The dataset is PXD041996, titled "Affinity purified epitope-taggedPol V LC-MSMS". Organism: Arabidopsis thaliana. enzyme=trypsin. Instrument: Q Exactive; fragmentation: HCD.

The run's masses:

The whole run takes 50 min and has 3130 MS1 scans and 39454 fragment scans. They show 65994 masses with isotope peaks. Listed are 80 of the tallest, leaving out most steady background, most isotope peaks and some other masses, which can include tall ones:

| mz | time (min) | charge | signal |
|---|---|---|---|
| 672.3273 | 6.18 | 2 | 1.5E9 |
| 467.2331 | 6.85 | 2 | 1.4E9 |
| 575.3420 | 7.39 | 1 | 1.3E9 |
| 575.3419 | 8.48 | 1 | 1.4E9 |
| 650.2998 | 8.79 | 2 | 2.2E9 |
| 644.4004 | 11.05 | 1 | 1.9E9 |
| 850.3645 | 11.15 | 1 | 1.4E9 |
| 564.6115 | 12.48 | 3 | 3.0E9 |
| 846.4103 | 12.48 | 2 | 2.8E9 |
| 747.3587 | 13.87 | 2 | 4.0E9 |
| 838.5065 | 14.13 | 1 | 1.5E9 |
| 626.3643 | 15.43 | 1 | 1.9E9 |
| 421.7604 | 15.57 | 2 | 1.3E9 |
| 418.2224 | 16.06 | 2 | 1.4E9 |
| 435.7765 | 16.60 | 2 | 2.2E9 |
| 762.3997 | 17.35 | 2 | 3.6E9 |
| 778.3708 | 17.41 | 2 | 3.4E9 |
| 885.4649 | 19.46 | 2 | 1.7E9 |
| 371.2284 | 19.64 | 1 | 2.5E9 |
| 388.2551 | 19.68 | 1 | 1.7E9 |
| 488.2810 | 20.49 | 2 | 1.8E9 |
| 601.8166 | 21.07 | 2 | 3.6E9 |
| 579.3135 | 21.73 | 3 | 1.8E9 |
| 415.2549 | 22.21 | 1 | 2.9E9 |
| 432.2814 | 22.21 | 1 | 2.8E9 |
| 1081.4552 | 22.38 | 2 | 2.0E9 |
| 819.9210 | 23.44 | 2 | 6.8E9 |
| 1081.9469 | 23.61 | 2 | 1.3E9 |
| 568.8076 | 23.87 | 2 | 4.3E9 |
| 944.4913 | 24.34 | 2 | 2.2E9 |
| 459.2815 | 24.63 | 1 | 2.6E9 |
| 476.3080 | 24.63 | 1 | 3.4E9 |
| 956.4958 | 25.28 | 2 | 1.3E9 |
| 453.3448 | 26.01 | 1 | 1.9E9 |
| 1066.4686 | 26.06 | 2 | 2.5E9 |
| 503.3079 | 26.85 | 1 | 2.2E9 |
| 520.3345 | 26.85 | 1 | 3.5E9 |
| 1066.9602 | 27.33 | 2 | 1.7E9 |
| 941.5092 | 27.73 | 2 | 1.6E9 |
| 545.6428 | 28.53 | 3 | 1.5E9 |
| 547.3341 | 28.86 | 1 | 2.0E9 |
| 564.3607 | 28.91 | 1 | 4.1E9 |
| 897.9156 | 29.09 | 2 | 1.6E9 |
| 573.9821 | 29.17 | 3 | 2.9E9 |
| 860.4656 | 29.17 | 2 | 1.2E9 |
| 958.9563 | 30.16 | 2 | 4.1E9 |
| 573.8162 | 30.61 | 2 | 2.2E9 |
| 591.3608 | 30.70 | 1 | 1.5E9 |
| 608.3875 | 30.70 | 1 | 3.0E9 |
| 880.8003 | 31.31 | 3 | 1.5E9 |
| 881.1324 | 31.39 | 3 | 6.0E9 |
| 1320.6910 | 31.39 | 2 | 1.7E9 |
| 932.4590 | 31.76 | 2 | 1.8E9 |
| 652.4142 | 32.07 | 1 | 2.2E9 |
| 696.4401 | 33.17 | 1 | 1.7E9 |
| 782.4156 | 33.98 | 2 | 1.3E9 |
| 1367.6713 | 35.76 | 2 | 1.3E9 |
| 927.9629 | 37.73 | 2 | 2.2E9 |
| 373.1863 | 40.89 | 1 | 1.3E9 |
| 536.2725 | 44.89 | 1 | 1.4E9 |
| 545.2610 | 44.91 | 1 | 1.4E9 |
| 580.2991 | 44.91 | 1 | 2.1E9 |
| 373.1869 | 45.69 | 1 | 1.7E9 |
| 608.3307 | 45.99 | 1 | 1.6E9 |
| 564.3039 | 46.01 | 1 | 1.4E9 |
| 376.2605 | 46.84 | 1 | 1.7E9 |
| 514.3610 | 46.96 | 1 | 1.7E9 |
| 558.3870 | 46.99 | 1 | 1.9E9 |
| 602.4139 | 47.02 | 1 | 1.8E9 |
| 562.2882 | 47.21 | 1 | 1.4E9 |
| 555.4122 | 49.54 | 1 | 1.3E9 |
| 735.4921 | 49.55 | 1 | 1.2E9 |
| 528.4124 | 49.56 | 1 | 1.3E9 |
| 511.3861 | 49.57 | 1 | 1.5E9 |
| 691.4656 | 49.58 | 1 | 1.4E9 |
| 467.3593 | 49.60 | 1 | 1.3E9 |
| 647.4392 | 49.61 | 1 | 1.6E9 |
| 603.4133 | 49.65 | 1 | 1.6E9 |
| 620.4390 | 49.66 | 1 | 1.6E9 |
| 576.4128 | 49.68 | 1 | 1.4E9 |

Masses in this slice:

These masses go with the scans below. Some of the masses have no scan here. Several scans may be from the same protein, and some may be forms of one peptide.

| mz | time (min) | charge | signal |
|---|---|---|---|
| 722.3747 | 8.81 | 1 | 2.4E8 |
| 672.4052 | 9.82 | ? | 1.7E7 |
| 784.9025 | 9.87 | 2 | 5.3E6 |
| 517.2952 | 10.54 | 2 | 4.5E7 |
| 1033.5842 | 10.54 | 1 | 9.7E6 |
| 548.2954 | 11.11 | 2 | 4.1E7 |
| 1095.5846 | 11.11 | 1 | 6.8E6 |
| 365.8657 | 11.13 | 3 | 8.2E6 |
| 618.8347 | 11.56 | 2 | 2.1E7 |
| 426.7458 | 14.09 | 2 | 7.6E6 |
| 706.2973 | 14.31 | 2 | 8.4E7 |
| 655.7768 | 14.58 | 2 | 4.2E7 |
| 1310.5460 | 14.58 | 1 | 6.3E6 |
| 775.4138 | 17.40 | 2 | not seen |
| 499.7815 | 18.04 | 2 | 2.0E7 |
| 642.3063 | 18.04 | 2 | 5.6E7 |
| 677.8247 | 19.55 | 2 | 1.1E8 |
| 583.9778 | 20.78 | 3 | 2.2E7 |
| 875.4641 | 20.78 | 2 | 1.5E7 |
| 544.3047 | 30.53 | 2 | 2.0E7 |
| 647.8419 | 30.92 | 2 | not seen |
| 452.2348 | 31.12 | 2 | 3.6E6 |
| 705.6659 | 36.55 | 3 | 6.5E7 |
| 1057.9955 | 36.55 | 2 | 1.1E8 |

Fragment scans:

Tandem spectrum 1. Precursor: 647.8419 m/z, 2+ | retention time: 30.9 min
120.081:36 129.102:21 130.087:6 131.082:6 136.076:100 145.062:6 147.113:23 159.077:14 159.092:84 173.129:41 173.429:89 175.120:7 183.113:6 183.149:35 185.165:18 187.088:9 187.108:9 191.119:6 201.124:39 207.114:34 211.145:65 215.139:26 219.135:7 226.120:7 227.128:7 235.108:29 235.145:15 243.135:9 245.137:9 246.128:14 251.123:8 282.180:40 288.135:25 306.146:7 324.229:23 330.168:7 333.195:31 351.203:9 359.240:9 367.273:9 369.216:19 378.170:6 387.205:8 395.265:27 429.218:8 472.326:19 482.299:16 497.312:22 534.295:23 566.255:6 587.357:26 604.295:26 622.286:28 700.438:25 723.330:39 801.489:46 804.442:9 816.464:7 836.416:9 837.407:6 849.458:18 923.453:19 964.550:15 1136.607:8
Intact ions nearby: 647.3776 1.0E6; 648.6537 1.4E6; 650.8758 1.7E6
First choice: GTN[Deamidated]GYTLDILAR (0.90)
Matched peaks: 131.082 -> a2+, 136.076 -> immonium Y, 159.077 -> b2+, 175.120 -> y1+, 359.240 -> y3+, 472.326 -> y4+, 587.357 -> y5+, 700.438 -> y6+, 801.489 -> y7+, 964.550 -> y8+, 1136.607 -> y10+

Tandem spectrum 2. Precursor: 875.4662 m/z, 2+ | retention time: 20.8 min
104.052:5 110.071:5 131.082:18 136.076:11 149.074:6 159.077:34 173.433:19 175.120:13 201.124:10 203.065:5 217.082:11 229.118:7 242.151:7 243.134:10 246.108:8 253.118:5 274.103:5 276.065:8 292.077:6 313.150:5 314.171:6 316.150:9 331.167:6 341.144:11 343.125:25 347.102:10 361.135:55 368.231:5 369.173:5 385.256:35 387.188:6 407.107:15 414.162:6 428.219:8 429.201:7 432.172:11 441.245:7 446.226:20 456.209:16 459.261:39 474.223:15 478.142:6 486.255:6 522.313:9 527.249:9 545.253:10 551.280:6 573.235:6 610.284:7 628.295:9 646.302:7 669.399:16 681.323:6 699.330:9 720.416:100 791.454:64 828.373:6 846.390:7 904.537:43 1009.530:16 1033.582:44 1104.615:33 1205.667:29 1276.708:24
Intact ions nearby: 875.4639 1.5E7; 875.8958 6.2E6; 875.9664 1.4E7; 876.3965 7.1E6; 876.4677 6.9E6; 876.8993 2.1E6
First choice: SASDIATAELAPTHPIR (0.99)
Matched peaks: 110.071 -> immonium H, 131.082 -> a2+, 159.077 -> b2+, 175.120 -> y1+, 201.124 -> internal DI-CO, 203.065 -> internal SD, 229.118 -> internal DI, 243.134 -> internal EL, 246.108 -> b3+, 274.103 -> internal ASD, 314.171 -> internal AEL, 316.150 -> internal SDI, 343.125 -> b4-H2O+, 361.135 -> b4+, 368.231 -> y3-NH3+, 385.256 -> y3+, 387.188 -> internal ASDI, 446.226 -> a5+, 456.209 -> b5-H2O+, 474.223 -> b5+, 522.313 -> y4+, 527.249 -> b6-H2O+, 545.253 -> b6+, 628.295 -> b7-H2O+, 646.302 -> b7+, 699.330 -> b8-H2O+, 720.416 -> y6+, 791.454 -> y7+, 828.373 -> b9-H2O+, 846.390 -> b9+, 904.537 -> y8+, 1033.582 -> y9+, 1104.615 -> y10+, 1205.667 -> y11+, 1276.708 -> y12+

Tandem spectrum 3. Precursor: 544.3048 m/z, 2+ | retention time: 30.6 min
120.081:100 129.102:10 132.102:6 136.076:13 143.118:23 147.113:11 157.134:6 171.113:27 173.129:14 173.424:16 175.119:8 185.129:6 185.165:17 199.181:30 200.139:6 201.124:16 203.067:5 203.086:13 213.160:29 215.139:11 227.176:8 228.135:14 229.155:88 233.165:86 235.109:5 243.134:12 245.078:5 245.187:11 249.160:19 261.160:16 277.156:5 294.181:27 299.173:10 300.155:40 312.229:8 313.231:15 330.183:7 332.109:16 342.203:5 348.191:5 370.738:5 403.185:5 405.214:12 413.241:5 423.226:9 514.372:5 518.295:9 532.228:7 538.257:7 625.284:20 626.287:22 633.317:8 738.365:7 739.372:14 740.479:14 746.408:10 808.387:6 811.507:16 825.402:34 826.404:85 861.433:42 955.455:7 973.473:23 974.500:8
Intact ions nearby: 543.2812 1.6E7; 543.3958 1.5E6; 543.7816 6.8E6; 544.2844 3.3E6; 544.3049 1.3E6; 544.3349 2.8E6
First choice: LIDLDELTR (0.90)
Matched peaks: 175.119 -> y1+, 199.181 -> a2+, 227.176 -> b2+, 342.203 -> b3+, 518.295 -> y4+, 633.317 -> y5+, 746.408 -> y6+, 861.433 -> y7+
Probably mixed in: LFSLSDEFK, 2+, precursor 543.28. Ions: 147.113 -> y1+, 261.160 -> b2+, 294.181 -> y2+, 348.191 -> b3+, 423.226 -> y3+, 625.284 -> y5+, 738.365 -> y6+, 825.402 -> y7+

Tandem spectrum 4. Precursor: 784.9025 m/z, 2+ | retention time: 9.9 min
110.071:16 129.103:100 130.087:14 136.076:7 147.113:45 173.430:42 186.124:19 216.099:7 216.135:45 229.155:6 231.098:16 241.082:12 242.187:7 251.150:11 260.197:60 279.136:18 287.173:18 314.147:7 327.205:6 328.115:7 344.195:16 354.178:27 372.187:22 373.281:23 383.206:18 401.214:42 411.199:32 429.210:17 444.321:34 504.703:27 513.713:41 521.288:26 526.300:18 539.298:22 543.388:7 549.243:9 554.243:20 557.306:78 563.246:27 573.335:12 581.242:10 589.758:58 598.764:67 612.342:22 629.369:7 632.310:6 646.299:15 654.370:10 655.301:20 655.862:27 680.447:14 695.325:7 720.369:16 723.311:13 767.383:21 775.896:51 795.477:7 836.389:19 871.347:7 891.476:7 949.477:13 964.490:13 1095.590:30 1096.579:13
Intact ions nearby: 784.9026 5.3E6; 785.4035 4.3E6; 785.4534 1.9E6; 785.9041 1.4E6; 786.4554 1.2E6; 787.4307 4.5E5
First choice: EESKGNEDHVAIIK (0.99)
Matched peaks: 110.071 -> immonium H, 129.103 -> y1-H2O+, 130.087 -> y1-NH3+, 147.113 -> y1+, 186.124 -> internal KG, 216.135 -> internal SK, 231.098 -> a2+, 241.082 -> b2-H2O+, 242.187 -> y2-H2O+, 260.197 -> y2+, 328.115 -> b3-H2O+, 373.281 -> y3+, 429.210 -> internal KGNE, 444.321 -> y4+, 504.703 -> b9-H2O++, 513.713 -> b9++, 539.298 -> y10-H2O++, 543.388 -> y5+, 554.243 -> b10-H2O++, 563.246 -> b10++, 589.758 -> b11-H2O++, 598.764 -> b11++, 612.342 -> y11++, 646.299 -> b12-H2O++, 655.301 -> b12++, 655.862 -> y12++, 680.447 -> y6+, 720.369 -> y13++, 775.896 -> prec-H2O++, 795.477 -> y7+, 871.347 -> b8-H2O+, 1095.590 -> y10+

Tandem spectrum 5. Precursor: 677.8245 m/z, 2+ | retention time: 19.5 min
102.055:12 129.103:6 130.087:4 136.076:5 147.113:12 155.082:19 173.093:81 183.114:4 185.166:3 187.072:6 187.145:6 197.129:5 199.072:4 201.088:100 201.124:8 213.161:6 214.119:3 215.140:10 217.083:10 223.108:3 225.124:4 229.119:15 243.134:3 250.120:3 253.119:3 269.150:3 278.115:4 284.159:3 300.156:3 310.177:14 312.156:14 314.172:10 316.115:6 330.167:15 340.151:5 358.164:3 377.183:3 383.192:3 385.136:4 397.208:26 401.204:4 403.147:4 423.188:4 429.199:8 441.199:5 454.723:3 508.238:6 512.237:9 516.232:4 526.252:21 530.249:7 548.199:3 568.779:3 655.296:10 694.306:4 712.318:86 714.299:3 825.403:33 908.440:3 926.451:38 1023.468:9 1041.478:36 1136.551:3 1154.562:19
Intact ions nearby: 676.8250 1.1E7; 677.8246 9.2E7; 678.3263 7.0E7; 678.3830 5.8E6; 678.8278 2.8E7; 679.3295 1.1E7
First choice: AELDTLGEESYK (0.99)
Matched peaks: 102.055 -> immonium E, 129.103 -> y1-H2O+, 130.087 -> y1-NH3+, 136.076 -> immonium Y, 147.113 -> y1+, 173.093 -> a2+, 187.072 -> internal GE, 187.145 -> internal TL-CO, 197.129 -> internal TL-H2O, 199.072 -> internal DT-H2O, 201.088 -> b2+, 201.124 -> internal LD-CO, 215.140 -> internal TL, 217.083 -> internal DT, 225.124 -> internal EL-H2O, 229.119 -> internal LD, 243.134 -> internal EL, 300.156 -> internal LGE, 310.177 -> y2+, 312.156 -> internal LDT-H2O, 314.172 -> b3+, 316.115 -> internal GEE, 330.167 -> internal LDT, 340.151 -> internal ELD-H2O, 358.164 -> internal ELD, 397.208 -> y3+, 401.204 -> a4+, 403.147 -> internal GEES, 429.199 -> b4+, 454.723 -> y8-H2O++, 508.238 -> y4-H2O+, 512.237 -> b5-H2O+, 526.252 -> y4+, 530.249 -> b5+, 568.779 -> y10-H2O++, 655.296 -> y5+, 694.306 -> y6-H2O+, 712.318 -> y6+, 825.403 -> y7+, 908.440 -> y8-H2O+, 926.451 -> y8+, 1023.468 -> y9-H2O+, 1041.478 -> y9+, 1136.551 -> y10-H2O+, 1154.562 -> y10+

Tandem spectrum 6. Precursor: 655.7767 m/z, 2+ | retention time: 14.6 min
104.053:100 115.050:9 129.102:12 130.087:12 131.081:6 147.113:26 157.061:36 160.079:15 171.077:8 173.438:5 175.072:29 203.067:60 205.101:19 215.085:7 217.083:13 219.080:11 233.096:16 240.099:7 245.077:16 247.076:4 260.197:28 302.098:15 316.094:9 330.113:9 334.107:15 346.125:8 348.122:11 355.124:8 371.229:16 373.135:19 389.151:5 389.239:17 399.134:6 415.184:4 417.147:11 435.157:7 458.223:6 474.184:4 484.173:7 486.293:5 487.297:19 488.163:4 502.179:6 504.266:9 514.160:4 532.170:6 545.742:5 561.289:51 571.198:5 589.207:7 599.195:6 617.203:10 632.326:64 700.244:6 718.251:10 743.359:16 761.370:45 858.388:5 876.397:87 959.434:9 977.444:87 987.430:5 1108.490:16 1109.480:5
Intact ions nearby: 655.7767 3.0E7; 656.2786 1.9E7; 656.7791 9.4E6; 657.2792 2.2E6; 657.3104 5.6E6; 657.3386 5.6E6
First choice: SDMTDEAGDEIK (0.99)
Matched peaks: 104.053 -> immonium M, 129.102 -> y1-H2O+, 130.087 -> y1-NH3+, 147.113 -> y1+, 175.072 -> a2+, 203.067 -> b2+, 205.101 -> internal MT-CO, 215.085 -> internal MT-H2O, 217.083 -> internal TD, 219.080 -> internal DM-CO, 233.096 -> internal MT, 245.077 -> internal DE, 247.076 -> internal DM, 260.197 -> y2+, 302.098 -> internal GDE, 316.094 -> b3-H2O+, 330.113 -> internal DMT-H2O, 334.107 -> b3+, 346.125 -> internal TDE, 348.122 -> internal DMT, 371.229 -> y3-H2O+, 373.135 -> internal DEAG, 389.239 -> y3+, 415.184 -> internal GDEI, 417.147 -> b4-H2O+, 435.157 -> b4+, 504.266 -> y4+, 532.170 -> b5-H2O+, 545.742 -> y10-H2O++, 561.289 -> y5+, 632.326 -> y6+, 743.359 -> y7-H2O+, 761.370 -> y7+, 858.388 -> y8-H2O+, 876.397 -> y8+, 959.434 -> y9-H2O+, 977.444 -> y9+, 1108.490 -> y10+

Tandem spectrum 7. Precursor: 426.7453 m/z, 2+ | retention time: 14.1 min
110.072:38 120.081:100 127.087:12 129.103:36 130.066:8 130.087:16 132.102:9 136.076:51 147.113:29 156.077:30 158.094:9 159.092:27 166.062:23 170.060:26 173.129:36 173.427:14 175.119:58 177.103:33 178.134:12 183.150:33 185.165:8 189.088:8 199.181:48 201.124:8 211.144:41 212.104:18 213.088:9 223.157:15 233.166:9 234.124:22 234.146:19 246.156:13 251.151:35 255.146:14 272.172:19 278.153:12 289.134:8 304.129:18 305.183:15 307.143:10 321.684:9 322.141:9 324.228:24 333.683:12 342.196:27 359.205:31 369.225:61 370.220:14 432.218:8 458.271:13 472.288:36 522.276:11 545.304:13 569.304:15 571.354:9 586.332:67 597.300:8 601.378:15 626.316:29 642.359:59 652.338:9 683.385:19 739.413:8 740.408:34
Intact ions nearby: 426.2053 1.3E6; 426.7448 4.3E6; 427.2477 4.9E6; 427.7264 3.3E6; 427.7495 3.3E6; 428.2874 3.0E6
First choice: LISSFASK (0.99)
Matched peaks: 120.081 -> immonium F, 129.103 -> y1-H2O+, 130.087 -> y1-NH3+, 147.113 -> y1+, 199.181 -> a2+, 234.146 -> y2+, 305.183 -> y3+, 626.316 -> y6+

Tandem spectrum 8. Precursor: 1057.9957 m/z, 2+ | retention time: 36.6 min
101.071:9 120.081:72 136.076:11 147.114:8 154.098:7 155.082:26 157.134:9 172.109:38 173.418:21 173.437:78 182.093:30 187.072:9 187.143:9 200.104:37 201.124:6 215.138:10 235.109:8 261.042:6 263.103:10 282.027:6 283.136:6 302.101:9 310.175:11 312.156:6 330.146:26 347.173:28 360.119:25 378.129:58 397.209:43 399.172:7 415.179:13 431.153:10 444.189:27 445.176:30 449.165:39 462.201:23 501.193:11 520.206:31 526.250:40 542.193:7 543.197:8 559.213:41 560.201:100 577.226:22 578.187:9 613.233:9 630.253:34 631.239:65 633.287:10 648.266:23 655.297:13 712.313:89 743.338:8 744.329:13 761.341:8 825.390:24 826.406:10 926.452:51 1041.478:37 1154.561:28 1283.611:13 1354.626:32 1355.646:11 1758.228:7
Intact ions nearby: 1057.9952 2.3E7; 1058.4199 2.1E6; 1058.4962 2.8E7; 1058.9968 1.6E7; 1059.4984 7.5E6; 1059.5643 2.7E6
Against scan 5, the neutral mass is about 760.34 Da heavier. Shared peaks include scan 5's y3+, y4+, y5+, y6+, y7+, y8+, y9+ and y10+.
First choice: QAFDDAIAELDTLGEESYK (0.99)
Matched peaks: 101.071 -> a1+, 120.081 -> immonium F, 136.076 -> immonium Y, 147.114 -> y1+, 172.109 -> a2+, 182.093 -> b2-H2O+, 187.072 -> internal DA, 187.143 -> internal TL-CO, 200.104 -> b2+, 215.138 -> internal TL, 235.109 -> internal FD-CO, 263.103 -> internal FD, 302.101 -> internal DDA, 310.175 -> y2+, 330.146 -> b3-NH3+, 347.173 -> b3+, 378.129 -> internal FDD, 397.209 -> y3+, 444.189 -> b4-H2O+, 445.176 -> b4-NH3+, 449.165 -> internal AFDD, 462.201 -> b4+, 526.250 -> y4+, 559.213 -> b5-H2O+, 560.201 -> b5-NH3+, 577.226 -> b5+, 630.253 -> b6-H2O+, 631.239 -> b6-NH3+, 648.266 -> b6+, 655.297 -> y5+, 712.313 -> y6+, 743.338 -> b7-H2O+, 744.329 -> b7-NH3+, 761.341 -> b7+, 825.390 -> y7+, 926.452 -> y8+, 1041.478 -> y9+, 1154.561 -> y10+, 1283.611 -> y11+, 1354.626 -> y12+

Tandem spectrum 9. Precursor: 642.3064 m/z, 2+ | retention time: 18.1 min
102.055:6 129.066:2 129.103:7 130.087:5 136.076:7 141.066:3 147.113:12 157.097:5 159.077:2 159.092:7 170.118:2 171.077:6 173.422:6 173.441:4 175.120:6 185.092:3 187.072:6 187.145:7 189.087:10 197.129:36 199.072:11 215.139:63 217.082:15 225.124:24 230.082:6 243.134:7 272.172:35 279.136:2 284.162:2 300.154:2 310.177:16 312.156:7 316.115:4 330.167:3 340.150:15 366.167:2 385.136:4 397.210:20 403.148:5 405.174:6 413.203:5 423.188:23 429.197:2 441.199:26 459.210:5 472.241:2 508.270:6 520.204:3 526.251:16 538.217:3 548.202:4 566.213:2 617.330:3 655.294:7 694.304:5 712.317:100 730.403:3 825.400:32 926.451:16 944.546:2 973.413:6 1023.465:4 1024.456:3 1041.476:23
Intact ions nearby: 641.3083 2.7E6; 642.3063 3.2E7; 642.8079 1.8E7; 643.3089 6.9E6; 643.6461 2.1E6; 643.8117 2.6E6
Relative to scan 5, this peptide measures about 71.04 Da lighter. Shared peaks include that scan's y2+, y3+, y4+, y5+, y6+, y7+, y8+ and y9+. Shifted by that mass: that scan's b3+ to 243.134 (b2+ here), b5+ to 459.210 (b4+ here).
First choice: ELDTLGEESYK (0.99)
Matched peaks: 102.055 -> a1+, 129.103 -> y1-H2O+, 130.087 -> y1-NH3+, 136.076 -> immonium Y, 147.113 -> y1+, 159.077 -> internal GE-CO, 187.072 -> internal GE, 189.087 -> internal DT-CO, 199.072 -> internal DT-H2O, 215.139 -> a2+, 217.082 -> internal DT, 225.124 -> b2-H2O+, 243.134 -> b2+, 300.154 -> internal LGE, 310.177 -> y2+, 316.115 -> internal GEE, 330.167 -> a3+, 340.150 -> b3-H2O+, 397.210 -> y3+, 403.148 -> internal GEES, 413.203 -> y7++, 429.197 -> internal LGEE, 441.199 -> b4-H2O+, 459.210 -> b4+, 526.251 -> y4+, 655.294 -> y5+, 694.304 -> y6-H2O+, 712.317 -> y6+, 825.400 -> y7+, 926.451 -> y8+, 1023.465 -> y9-H2O+, 1024.456 -> y9-NH3+, 1041.476 -> y9+

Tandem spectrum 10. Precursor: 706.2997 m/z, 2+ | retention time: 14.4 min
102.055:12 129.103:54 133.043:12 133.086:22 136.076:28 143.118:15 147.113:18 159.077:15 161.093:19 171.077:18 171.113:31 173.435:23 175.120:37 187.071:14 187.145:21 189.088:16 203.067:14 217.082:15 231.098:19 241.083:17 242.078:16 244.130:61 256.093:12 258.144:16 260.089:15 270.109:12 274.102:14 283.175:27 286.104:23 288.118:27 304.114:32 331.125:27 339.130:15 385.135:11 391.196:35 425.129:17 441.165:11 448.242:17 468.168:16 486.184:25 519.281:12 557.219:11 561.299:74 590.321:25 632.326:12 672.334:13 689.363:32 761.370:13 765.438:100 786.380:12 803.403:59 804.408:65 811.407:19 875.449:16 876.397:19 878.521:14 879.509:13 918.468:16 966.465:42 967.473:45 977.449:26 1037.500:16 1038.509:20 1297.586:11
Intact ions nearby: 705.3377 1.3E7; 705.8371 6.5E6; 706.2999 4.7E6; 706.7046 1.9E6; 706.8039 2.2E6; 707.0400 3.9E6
Compared with scan 6, this peptide measures about 101.05 Da heavier. Recurring here: scan 6's y1+, y6+, y7+, y8+ and y9+. Shifted by that mass: that scan's b2+ to 304.114 (b3+ here).
First choice: TSDMTDEAGDEIK (0.99)
Matched peaks: 102.055 -> immonium E, 129.103 -> y1-H2O+, 147.113 -> y1+, 161.093 -> a2+, 171.077 -> b2-H2O+, 189.088 -> b2+, 286.104 -> b3-H2O+, 304.114 -> b3+, 632.326 -> y6+, 761.370 -> y7+, 876.397 -> y8+, 977.449 -> y9+

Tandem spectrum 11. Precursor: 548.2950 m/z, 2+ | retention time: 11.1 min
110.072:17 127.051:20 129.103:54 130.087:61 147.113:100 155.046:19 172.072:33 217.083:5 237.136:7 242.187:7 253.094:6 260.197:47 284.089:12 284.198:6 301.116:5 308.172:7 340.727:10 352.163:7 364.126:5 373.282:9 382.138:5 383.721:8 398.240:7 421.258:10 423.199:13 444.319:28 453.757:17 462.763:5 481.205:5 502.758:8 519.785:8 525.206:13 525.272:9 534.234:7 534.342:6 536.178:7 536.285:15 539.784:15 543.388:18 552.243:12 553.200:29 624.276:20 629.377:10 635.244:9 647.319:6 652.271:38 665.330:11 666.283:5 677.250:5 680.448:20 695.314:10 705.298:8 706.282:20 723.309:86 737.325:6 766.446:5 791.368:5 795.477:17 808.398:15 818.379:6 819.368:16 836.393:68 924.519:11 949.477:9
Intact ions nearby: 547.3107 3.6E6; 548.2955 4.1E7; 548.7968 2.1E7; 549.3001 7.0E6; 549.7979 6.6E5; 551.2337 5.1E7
Compared with scan 4, the neutral mass is about 473.22 Da lighter. The peaks in common include that scan's y1+, y2+, y3+, y4+, y5+, y6+ and y7+.
First choice: GNEDHVAIIK (0.99)
Matched peaks: 110.072 -> immonium H, 129.103 -> y1-H2O+, 130.087 -> y1-NH3+, 147.113 -> y1+, 155.046 -> b2-NH3+, 172.072 -> b2+, 237.136 -> internal HV, 242.187 -> y2-H2O+, 253.094 -> internal DH, 260.197 -> y2+, 284.089 -> b3-NH3+, 284.198 -> internal VAI, 301.116 -> b3+, 308.172 -> internal HVA, 340.727 -> y6++, 352.163 -> internal DHV, 364.126 -> internal EDH-H2O, 373.282 -> y3+, 382.138 -> internal EDH, 398.240 -> y7++, 421.258 -> internal HVAI, 423.199 -> internal DHVA, 444.319 -> y4+, 453.757 -> y8-H2O++, 462.763 -> y8++, 481.205 -> internal EDHV, 519.785 -> y9++, 525.206 -> a5+, 536.178 -> b5-NH3+, 539.784 -> prec-NH3++, 543.388 -> y5+, 553.200 -> b5+, 624.276 -> a6+, 635.244 -> b6-NH3+, 652.271 -> b6+, 680.448 -> y6+, 695.314 -> a7+, 705.298 -> b7-H2O+, 706.282 -> b7-NH3+, 723.309 -> b7+, 795.477 -> y7+, 808.398 -> a8+, 818.379 -> b8-H2O+, 819.368 -> b8-NH3+, 836.393 -> b8+, 924.519 -> y8+, 949.477 -> b9+

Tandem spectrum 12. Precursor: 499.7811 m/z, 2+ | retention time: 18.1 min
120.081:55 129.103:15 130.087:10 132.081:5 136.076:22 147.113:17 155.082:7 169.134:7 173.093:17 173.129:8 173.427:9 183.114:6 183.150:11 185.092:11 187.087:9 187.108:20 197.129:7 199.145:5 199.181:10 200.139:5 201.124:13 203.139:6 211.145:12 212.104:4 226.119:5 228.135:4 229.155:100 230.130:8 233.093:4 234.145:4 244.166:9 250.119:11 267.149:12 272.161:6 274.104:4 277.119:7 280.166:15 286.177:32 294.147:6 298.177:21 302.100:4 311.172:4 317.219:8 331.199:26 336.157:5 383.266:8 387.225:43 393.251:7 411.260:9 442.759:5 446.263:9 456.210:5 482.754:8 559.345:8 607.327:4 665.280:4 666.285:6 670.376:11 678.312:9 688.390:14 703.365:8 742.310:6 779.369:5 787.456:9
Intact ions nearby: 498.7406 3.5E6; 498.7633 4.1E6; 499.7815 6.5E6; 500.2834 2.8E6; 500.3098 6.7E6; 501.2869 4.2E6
First choice: NPVELEGIK (0.90)
Matched peaks: 129.103 -> y1-H2O+, 130.087 -> y1-NH3+, 147.113 -> y1+, 212.104 -> b2+, 294.147 -> b3-NH3+, 311.172 -> b3+, 317.219 -> y3+, 442.759 -> y8++, 446.263 -> y4+, 559.345 -> y5+, 670.376 -> y6-H2O+, 688.390 -> y6+, 787.456 -> y7+

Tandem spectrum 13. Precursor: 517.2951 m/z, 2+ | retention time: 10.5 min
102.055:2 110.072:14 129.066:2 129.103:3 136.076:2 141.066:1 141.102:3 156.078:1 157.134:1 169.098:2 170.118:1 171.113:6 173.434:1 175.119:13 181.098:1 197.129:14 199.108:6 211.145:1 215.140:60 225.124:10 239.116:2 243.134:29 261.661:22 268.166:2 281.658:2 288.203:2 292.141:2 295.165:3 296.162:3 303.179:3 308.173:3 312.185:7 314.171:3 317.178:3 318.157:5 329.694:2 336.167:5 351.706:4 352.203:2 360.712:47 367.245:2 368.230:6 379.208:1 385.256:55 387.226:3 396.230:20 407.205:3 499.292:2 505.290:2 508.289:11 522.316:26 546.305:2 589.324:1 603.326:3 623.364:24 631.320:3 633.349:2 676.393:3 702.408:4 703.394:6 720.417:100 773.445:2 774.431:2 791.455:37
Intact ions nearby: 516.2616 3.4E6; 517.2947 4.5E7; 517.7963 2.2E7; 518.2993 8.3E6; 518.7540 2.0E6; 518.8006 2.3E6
Against scan 2, this peptide measures about 716.34 Da lighter. Recurring here: that scan's y1+, y3+, y4+, y6+ and y7+.
First choice: ELAPTHPIR (0.99)
Matched peaks: 102.055 -> a1+, 110.072 -> immonium H, 141.102 -> internal AP-CO, 169.098 -> internal AP, 171.113 -> internal PT-CO, 175.119 -> y1+, 181.098 -> internal PT-H2O, 199.108 -> internal PT, 211.145 -> internal PI, 215.140 -> a2+, 225.124 -> b2-H2O+, 239.116 -> internal TH, 243.134 -> b2+, 261.661 -> y4++, 288.203 -> y2+, 296.162 -> b3-H2O+, 303.179 -> y5-H2O++, 312.185 -> y5++, 314.171 -> b3+, 318.157 -> internal PTH-H2O, 336.167 -> internal PTH, 351.706 -> y6-H2O++, 360.712 -> y6++, 367.245 -> y3-H2O+, 368.230 -> y3-NH3+, 385.256 -> y3+, 387.226 -> y7-H2O++, 396.230 -> y7++, 407.205 -> internal APTH, 505.290 -> y4-NH3+, 508.289 -> prec-H2O++, 522.316 -> y4+, 546.305 -> internal PTHPI, 623.364 -> y5+, 631.320 -> b6-H2O+, 702.408 -> y6-H2O+, 703.394 -> y6-NH3+, 720.417 -> y6+, 773.445 -> y7-H2O+, 774.431 -> y7-NH3+, 791.455 -> y7+

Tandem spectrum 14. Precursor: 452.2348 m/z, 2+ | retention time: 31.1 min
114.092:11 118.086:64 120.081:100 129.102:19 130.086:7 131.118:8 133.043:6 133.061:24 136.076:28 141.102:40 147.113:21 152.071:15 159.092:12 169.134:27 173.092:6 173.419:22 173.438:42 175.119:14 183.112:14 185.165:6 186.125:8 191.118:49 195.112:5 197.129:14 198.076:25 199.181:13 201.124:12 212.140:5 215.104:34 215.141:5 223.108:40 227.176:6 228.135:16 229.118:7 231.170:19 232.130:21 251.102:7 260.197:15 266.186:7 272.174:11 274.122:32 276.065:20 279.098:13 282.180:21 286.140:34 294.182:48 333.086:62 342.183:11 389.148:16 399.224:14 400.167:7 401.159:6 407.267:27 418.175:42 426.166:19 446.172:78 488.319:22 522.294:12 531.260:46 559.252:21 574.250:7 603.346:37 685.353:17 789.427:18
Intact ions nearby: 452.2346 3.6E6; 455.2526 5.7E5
First choice: IC[Carbamidomethyl]DGILNV (0.99)
Matched peaks: 118.086 -> y1+, 133.043 -> immonium C(cam), 215.104 -> y2-NH3+, 232.130 -> y2+, 274.122 -> b2+, 389.148 -> b3+, 418.175 -> a4+, 446.172 -> b4+, 531.260 -> a5+, 559.252 -> b5+

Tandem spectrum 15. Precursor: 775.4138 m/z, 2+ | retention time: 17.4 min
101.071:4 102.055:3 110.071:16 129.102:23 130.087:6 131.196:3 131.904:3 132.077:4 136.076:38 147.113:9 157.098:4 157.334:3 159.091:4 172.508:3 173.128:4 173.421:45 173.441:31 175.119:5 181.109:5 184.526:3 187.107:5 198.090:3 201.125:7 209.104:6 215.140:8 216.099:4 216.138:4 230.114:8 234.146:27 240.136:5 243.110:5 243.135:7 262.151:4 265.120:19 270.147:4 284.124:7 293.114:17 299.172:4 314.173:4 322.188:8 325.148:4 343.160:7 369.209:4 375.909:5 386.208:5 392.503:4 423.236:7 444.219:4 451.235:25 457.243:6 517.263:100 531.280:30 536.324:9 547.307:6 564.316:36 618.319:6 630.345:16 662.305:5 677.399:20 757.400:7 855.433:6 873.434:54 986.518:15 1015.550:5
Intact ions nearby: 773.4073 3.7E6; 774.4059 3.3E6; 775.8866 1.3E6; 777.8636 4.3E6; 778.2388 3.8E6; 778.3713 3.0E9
First choice: LEAHLIPSASPAESK (0.99)
Matched peaks: 102.055 -> immonium E, 110.071 -> immonium H, 129.102 -> y1-H2O+, 130.087 -> y1-NH3+, 147.113 -> y1+, 215.140 -> a2+, 216.138 -> y2-H2O+, 234.146 -> y2+, 243.135 -> b2+, 314.173 -> b3+, 322.188 -> internal AHL, 343.160 -> internal PSAS, 423.236 -> a4+, 451.235 -> b4+, 531.280 -> y5+, 536.324 -> a5+, 564.316 -> b5+, 618.319 -> y6+, 677.399 -> b6+, 855.433 -> y9-H2O+, 873.434 -> y9+, 986.518 -> y10+

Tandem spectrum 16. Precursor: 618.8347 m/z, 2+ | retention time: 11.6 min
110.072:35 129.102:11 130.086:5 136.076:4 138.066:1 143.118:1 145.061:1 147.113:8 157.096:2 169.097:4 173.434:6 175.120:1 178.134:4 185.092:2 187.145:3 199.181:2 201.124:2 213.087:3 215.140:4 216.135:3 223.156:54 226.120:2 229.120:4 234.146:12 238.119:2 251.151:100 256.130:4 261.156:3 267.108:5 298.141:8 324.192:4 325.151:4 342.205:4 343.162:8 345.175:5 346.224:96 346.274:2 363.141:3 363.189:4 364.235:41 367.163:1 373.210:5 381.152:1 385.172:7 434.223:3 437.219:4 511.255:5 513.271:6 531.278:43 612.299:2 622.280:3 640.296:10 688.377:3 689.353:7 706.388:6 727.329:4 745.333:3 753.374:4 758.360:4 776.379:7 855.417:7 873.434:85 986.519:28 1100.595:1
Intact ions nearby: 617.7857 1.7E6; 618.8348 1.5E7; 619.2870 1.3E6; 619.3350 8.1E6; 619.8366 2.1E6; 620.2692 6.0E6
Relative to scan 15, this peptide measures about 313.16 Da lighter. Recurring here: scan 15's y1+, y2+, y5+, y9+ and y10+. Shifted by that mass: scan 15's b5+ to 251.151 (b2+ here), b6+ to 364.235 (b3+ here).
First choice: HLIPSASPAESK (0.99)
Matched peaks: 110.072 -> immonium H, 129.102 -> y1-H2O+, 130.086 -> y1-NH3+, 147.113 -> y1+, 157.096 -> internal PS-CO, 169.097 -> internal PA, 185.092 -> internal PS, 216.135 -> y2-H2O+, 223.156 -> a2+, 234.146 -> y2+, 238.119 -> internal PSA-H2O, 251.151 -> b2+, 256.130 -> internal PSA, 298.141 -> internal PAE, 343.162 -> internal PSAS, 345.175 -> y7++, 346.224 -> b3-H2O+, 363.189 -> y3+, 364.235 -> b3+, 385.172 -> internal SPAE, 434.223 -> y4+, 437.219 -> y9++, 511.255 -> internal PSASPA, 513.271 -> y5-H2O+, 531.278 -> y5+, 688.377 -> b7-H2O+, 689.353 -> y7+, 706.388 -> b7+, 776.379 -> y8+, 855.417 -> y9-H2O+, 873.434 -> y9+, 986.519 -> y10+

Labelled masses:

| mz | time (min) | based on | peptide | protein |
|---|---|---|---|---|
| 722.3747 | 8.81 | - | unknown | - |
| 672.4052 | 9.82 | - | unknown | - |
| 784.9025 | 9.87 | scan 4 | EESKGNEDHVAIIK | GRF3 |
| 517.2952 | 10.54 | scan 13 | ELAPTHPIR | GRF3 (or a close relative) |
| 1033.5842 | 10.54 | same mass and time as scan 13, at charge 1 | ELAPTHPIR | GRF3 (or a close relative) |
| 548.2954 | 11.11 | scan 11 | GNEDHVAIIK | GRF3 |
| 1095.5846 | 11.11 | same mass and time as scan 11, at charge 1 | GNEDHVAIIK | GRF3 |
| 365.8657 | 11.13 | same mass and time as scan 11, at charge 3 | GNEDHVAIIK | GRF3 |
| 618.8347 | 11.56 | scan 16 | HLIPSASPAESK | GRF3 |
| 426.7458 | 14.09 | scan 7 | LISSFASK | APP1 |
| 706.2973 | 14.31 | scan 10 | TSDMTDEAGDEIK | GRF3 |
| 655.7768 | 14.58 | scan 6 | SDMTDEAGDEIK | GRF3 |
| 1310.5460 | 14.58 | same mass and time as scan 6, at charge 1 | SDMTDEAGDEIK | GRF3 |
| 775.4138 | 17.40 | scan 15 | LEAHLIPSASPAESK | GRF3 |
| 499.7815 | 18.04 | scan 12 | NPVELEGIK | APP1 |
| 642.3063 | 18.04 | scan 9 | ELDTLGEESYK | GRF3 (or a close relative) |
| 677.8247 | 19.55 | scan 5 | AELDTLGEESYK | GRF3 (or a close relative) |
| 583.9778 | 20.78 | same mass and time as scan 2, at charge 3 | SASDIATAELAPTHPIR | GRF3 |
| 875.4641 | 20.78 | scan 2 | SASDIATAELAPTHPIR | GRF3 |
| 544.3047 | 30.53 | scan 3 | LIDLDELTR | APP1 |
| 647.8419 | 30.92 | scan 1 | GTN[Deamidated]GYTLDILAR | APP1 |
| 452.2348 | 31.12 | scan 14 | IC[Carbamidomethyl]DGILNV | GRF3 |
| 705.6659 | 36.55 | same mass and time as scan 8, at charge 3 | QAFDDAIAELDTLGEESYK | GRF3 |
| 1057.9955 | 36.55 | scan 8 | QAFDDAIAELDTLGEESYK | GRF3 |

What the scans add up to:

- Scans 1, 3, 7 and 12: 4 peptides of Aminopeptidase P1 (APP1, F4JQH3). These scans cover residues 265-272, 327-335, 487-498 and 597-605 of its 645 residues.
- Scans 2, 4, 5, 6, 8, 9, 10, 11, 13, 14, 15 and 16: 12 peptides of 14-3-3-like protein GF14 psi (GRF3, P42644). These scans cover residues 72-85, 98-120, 156-172, 199-217 and 234-246 of its 255 residues. 3 of the peptides could also come from a close relative.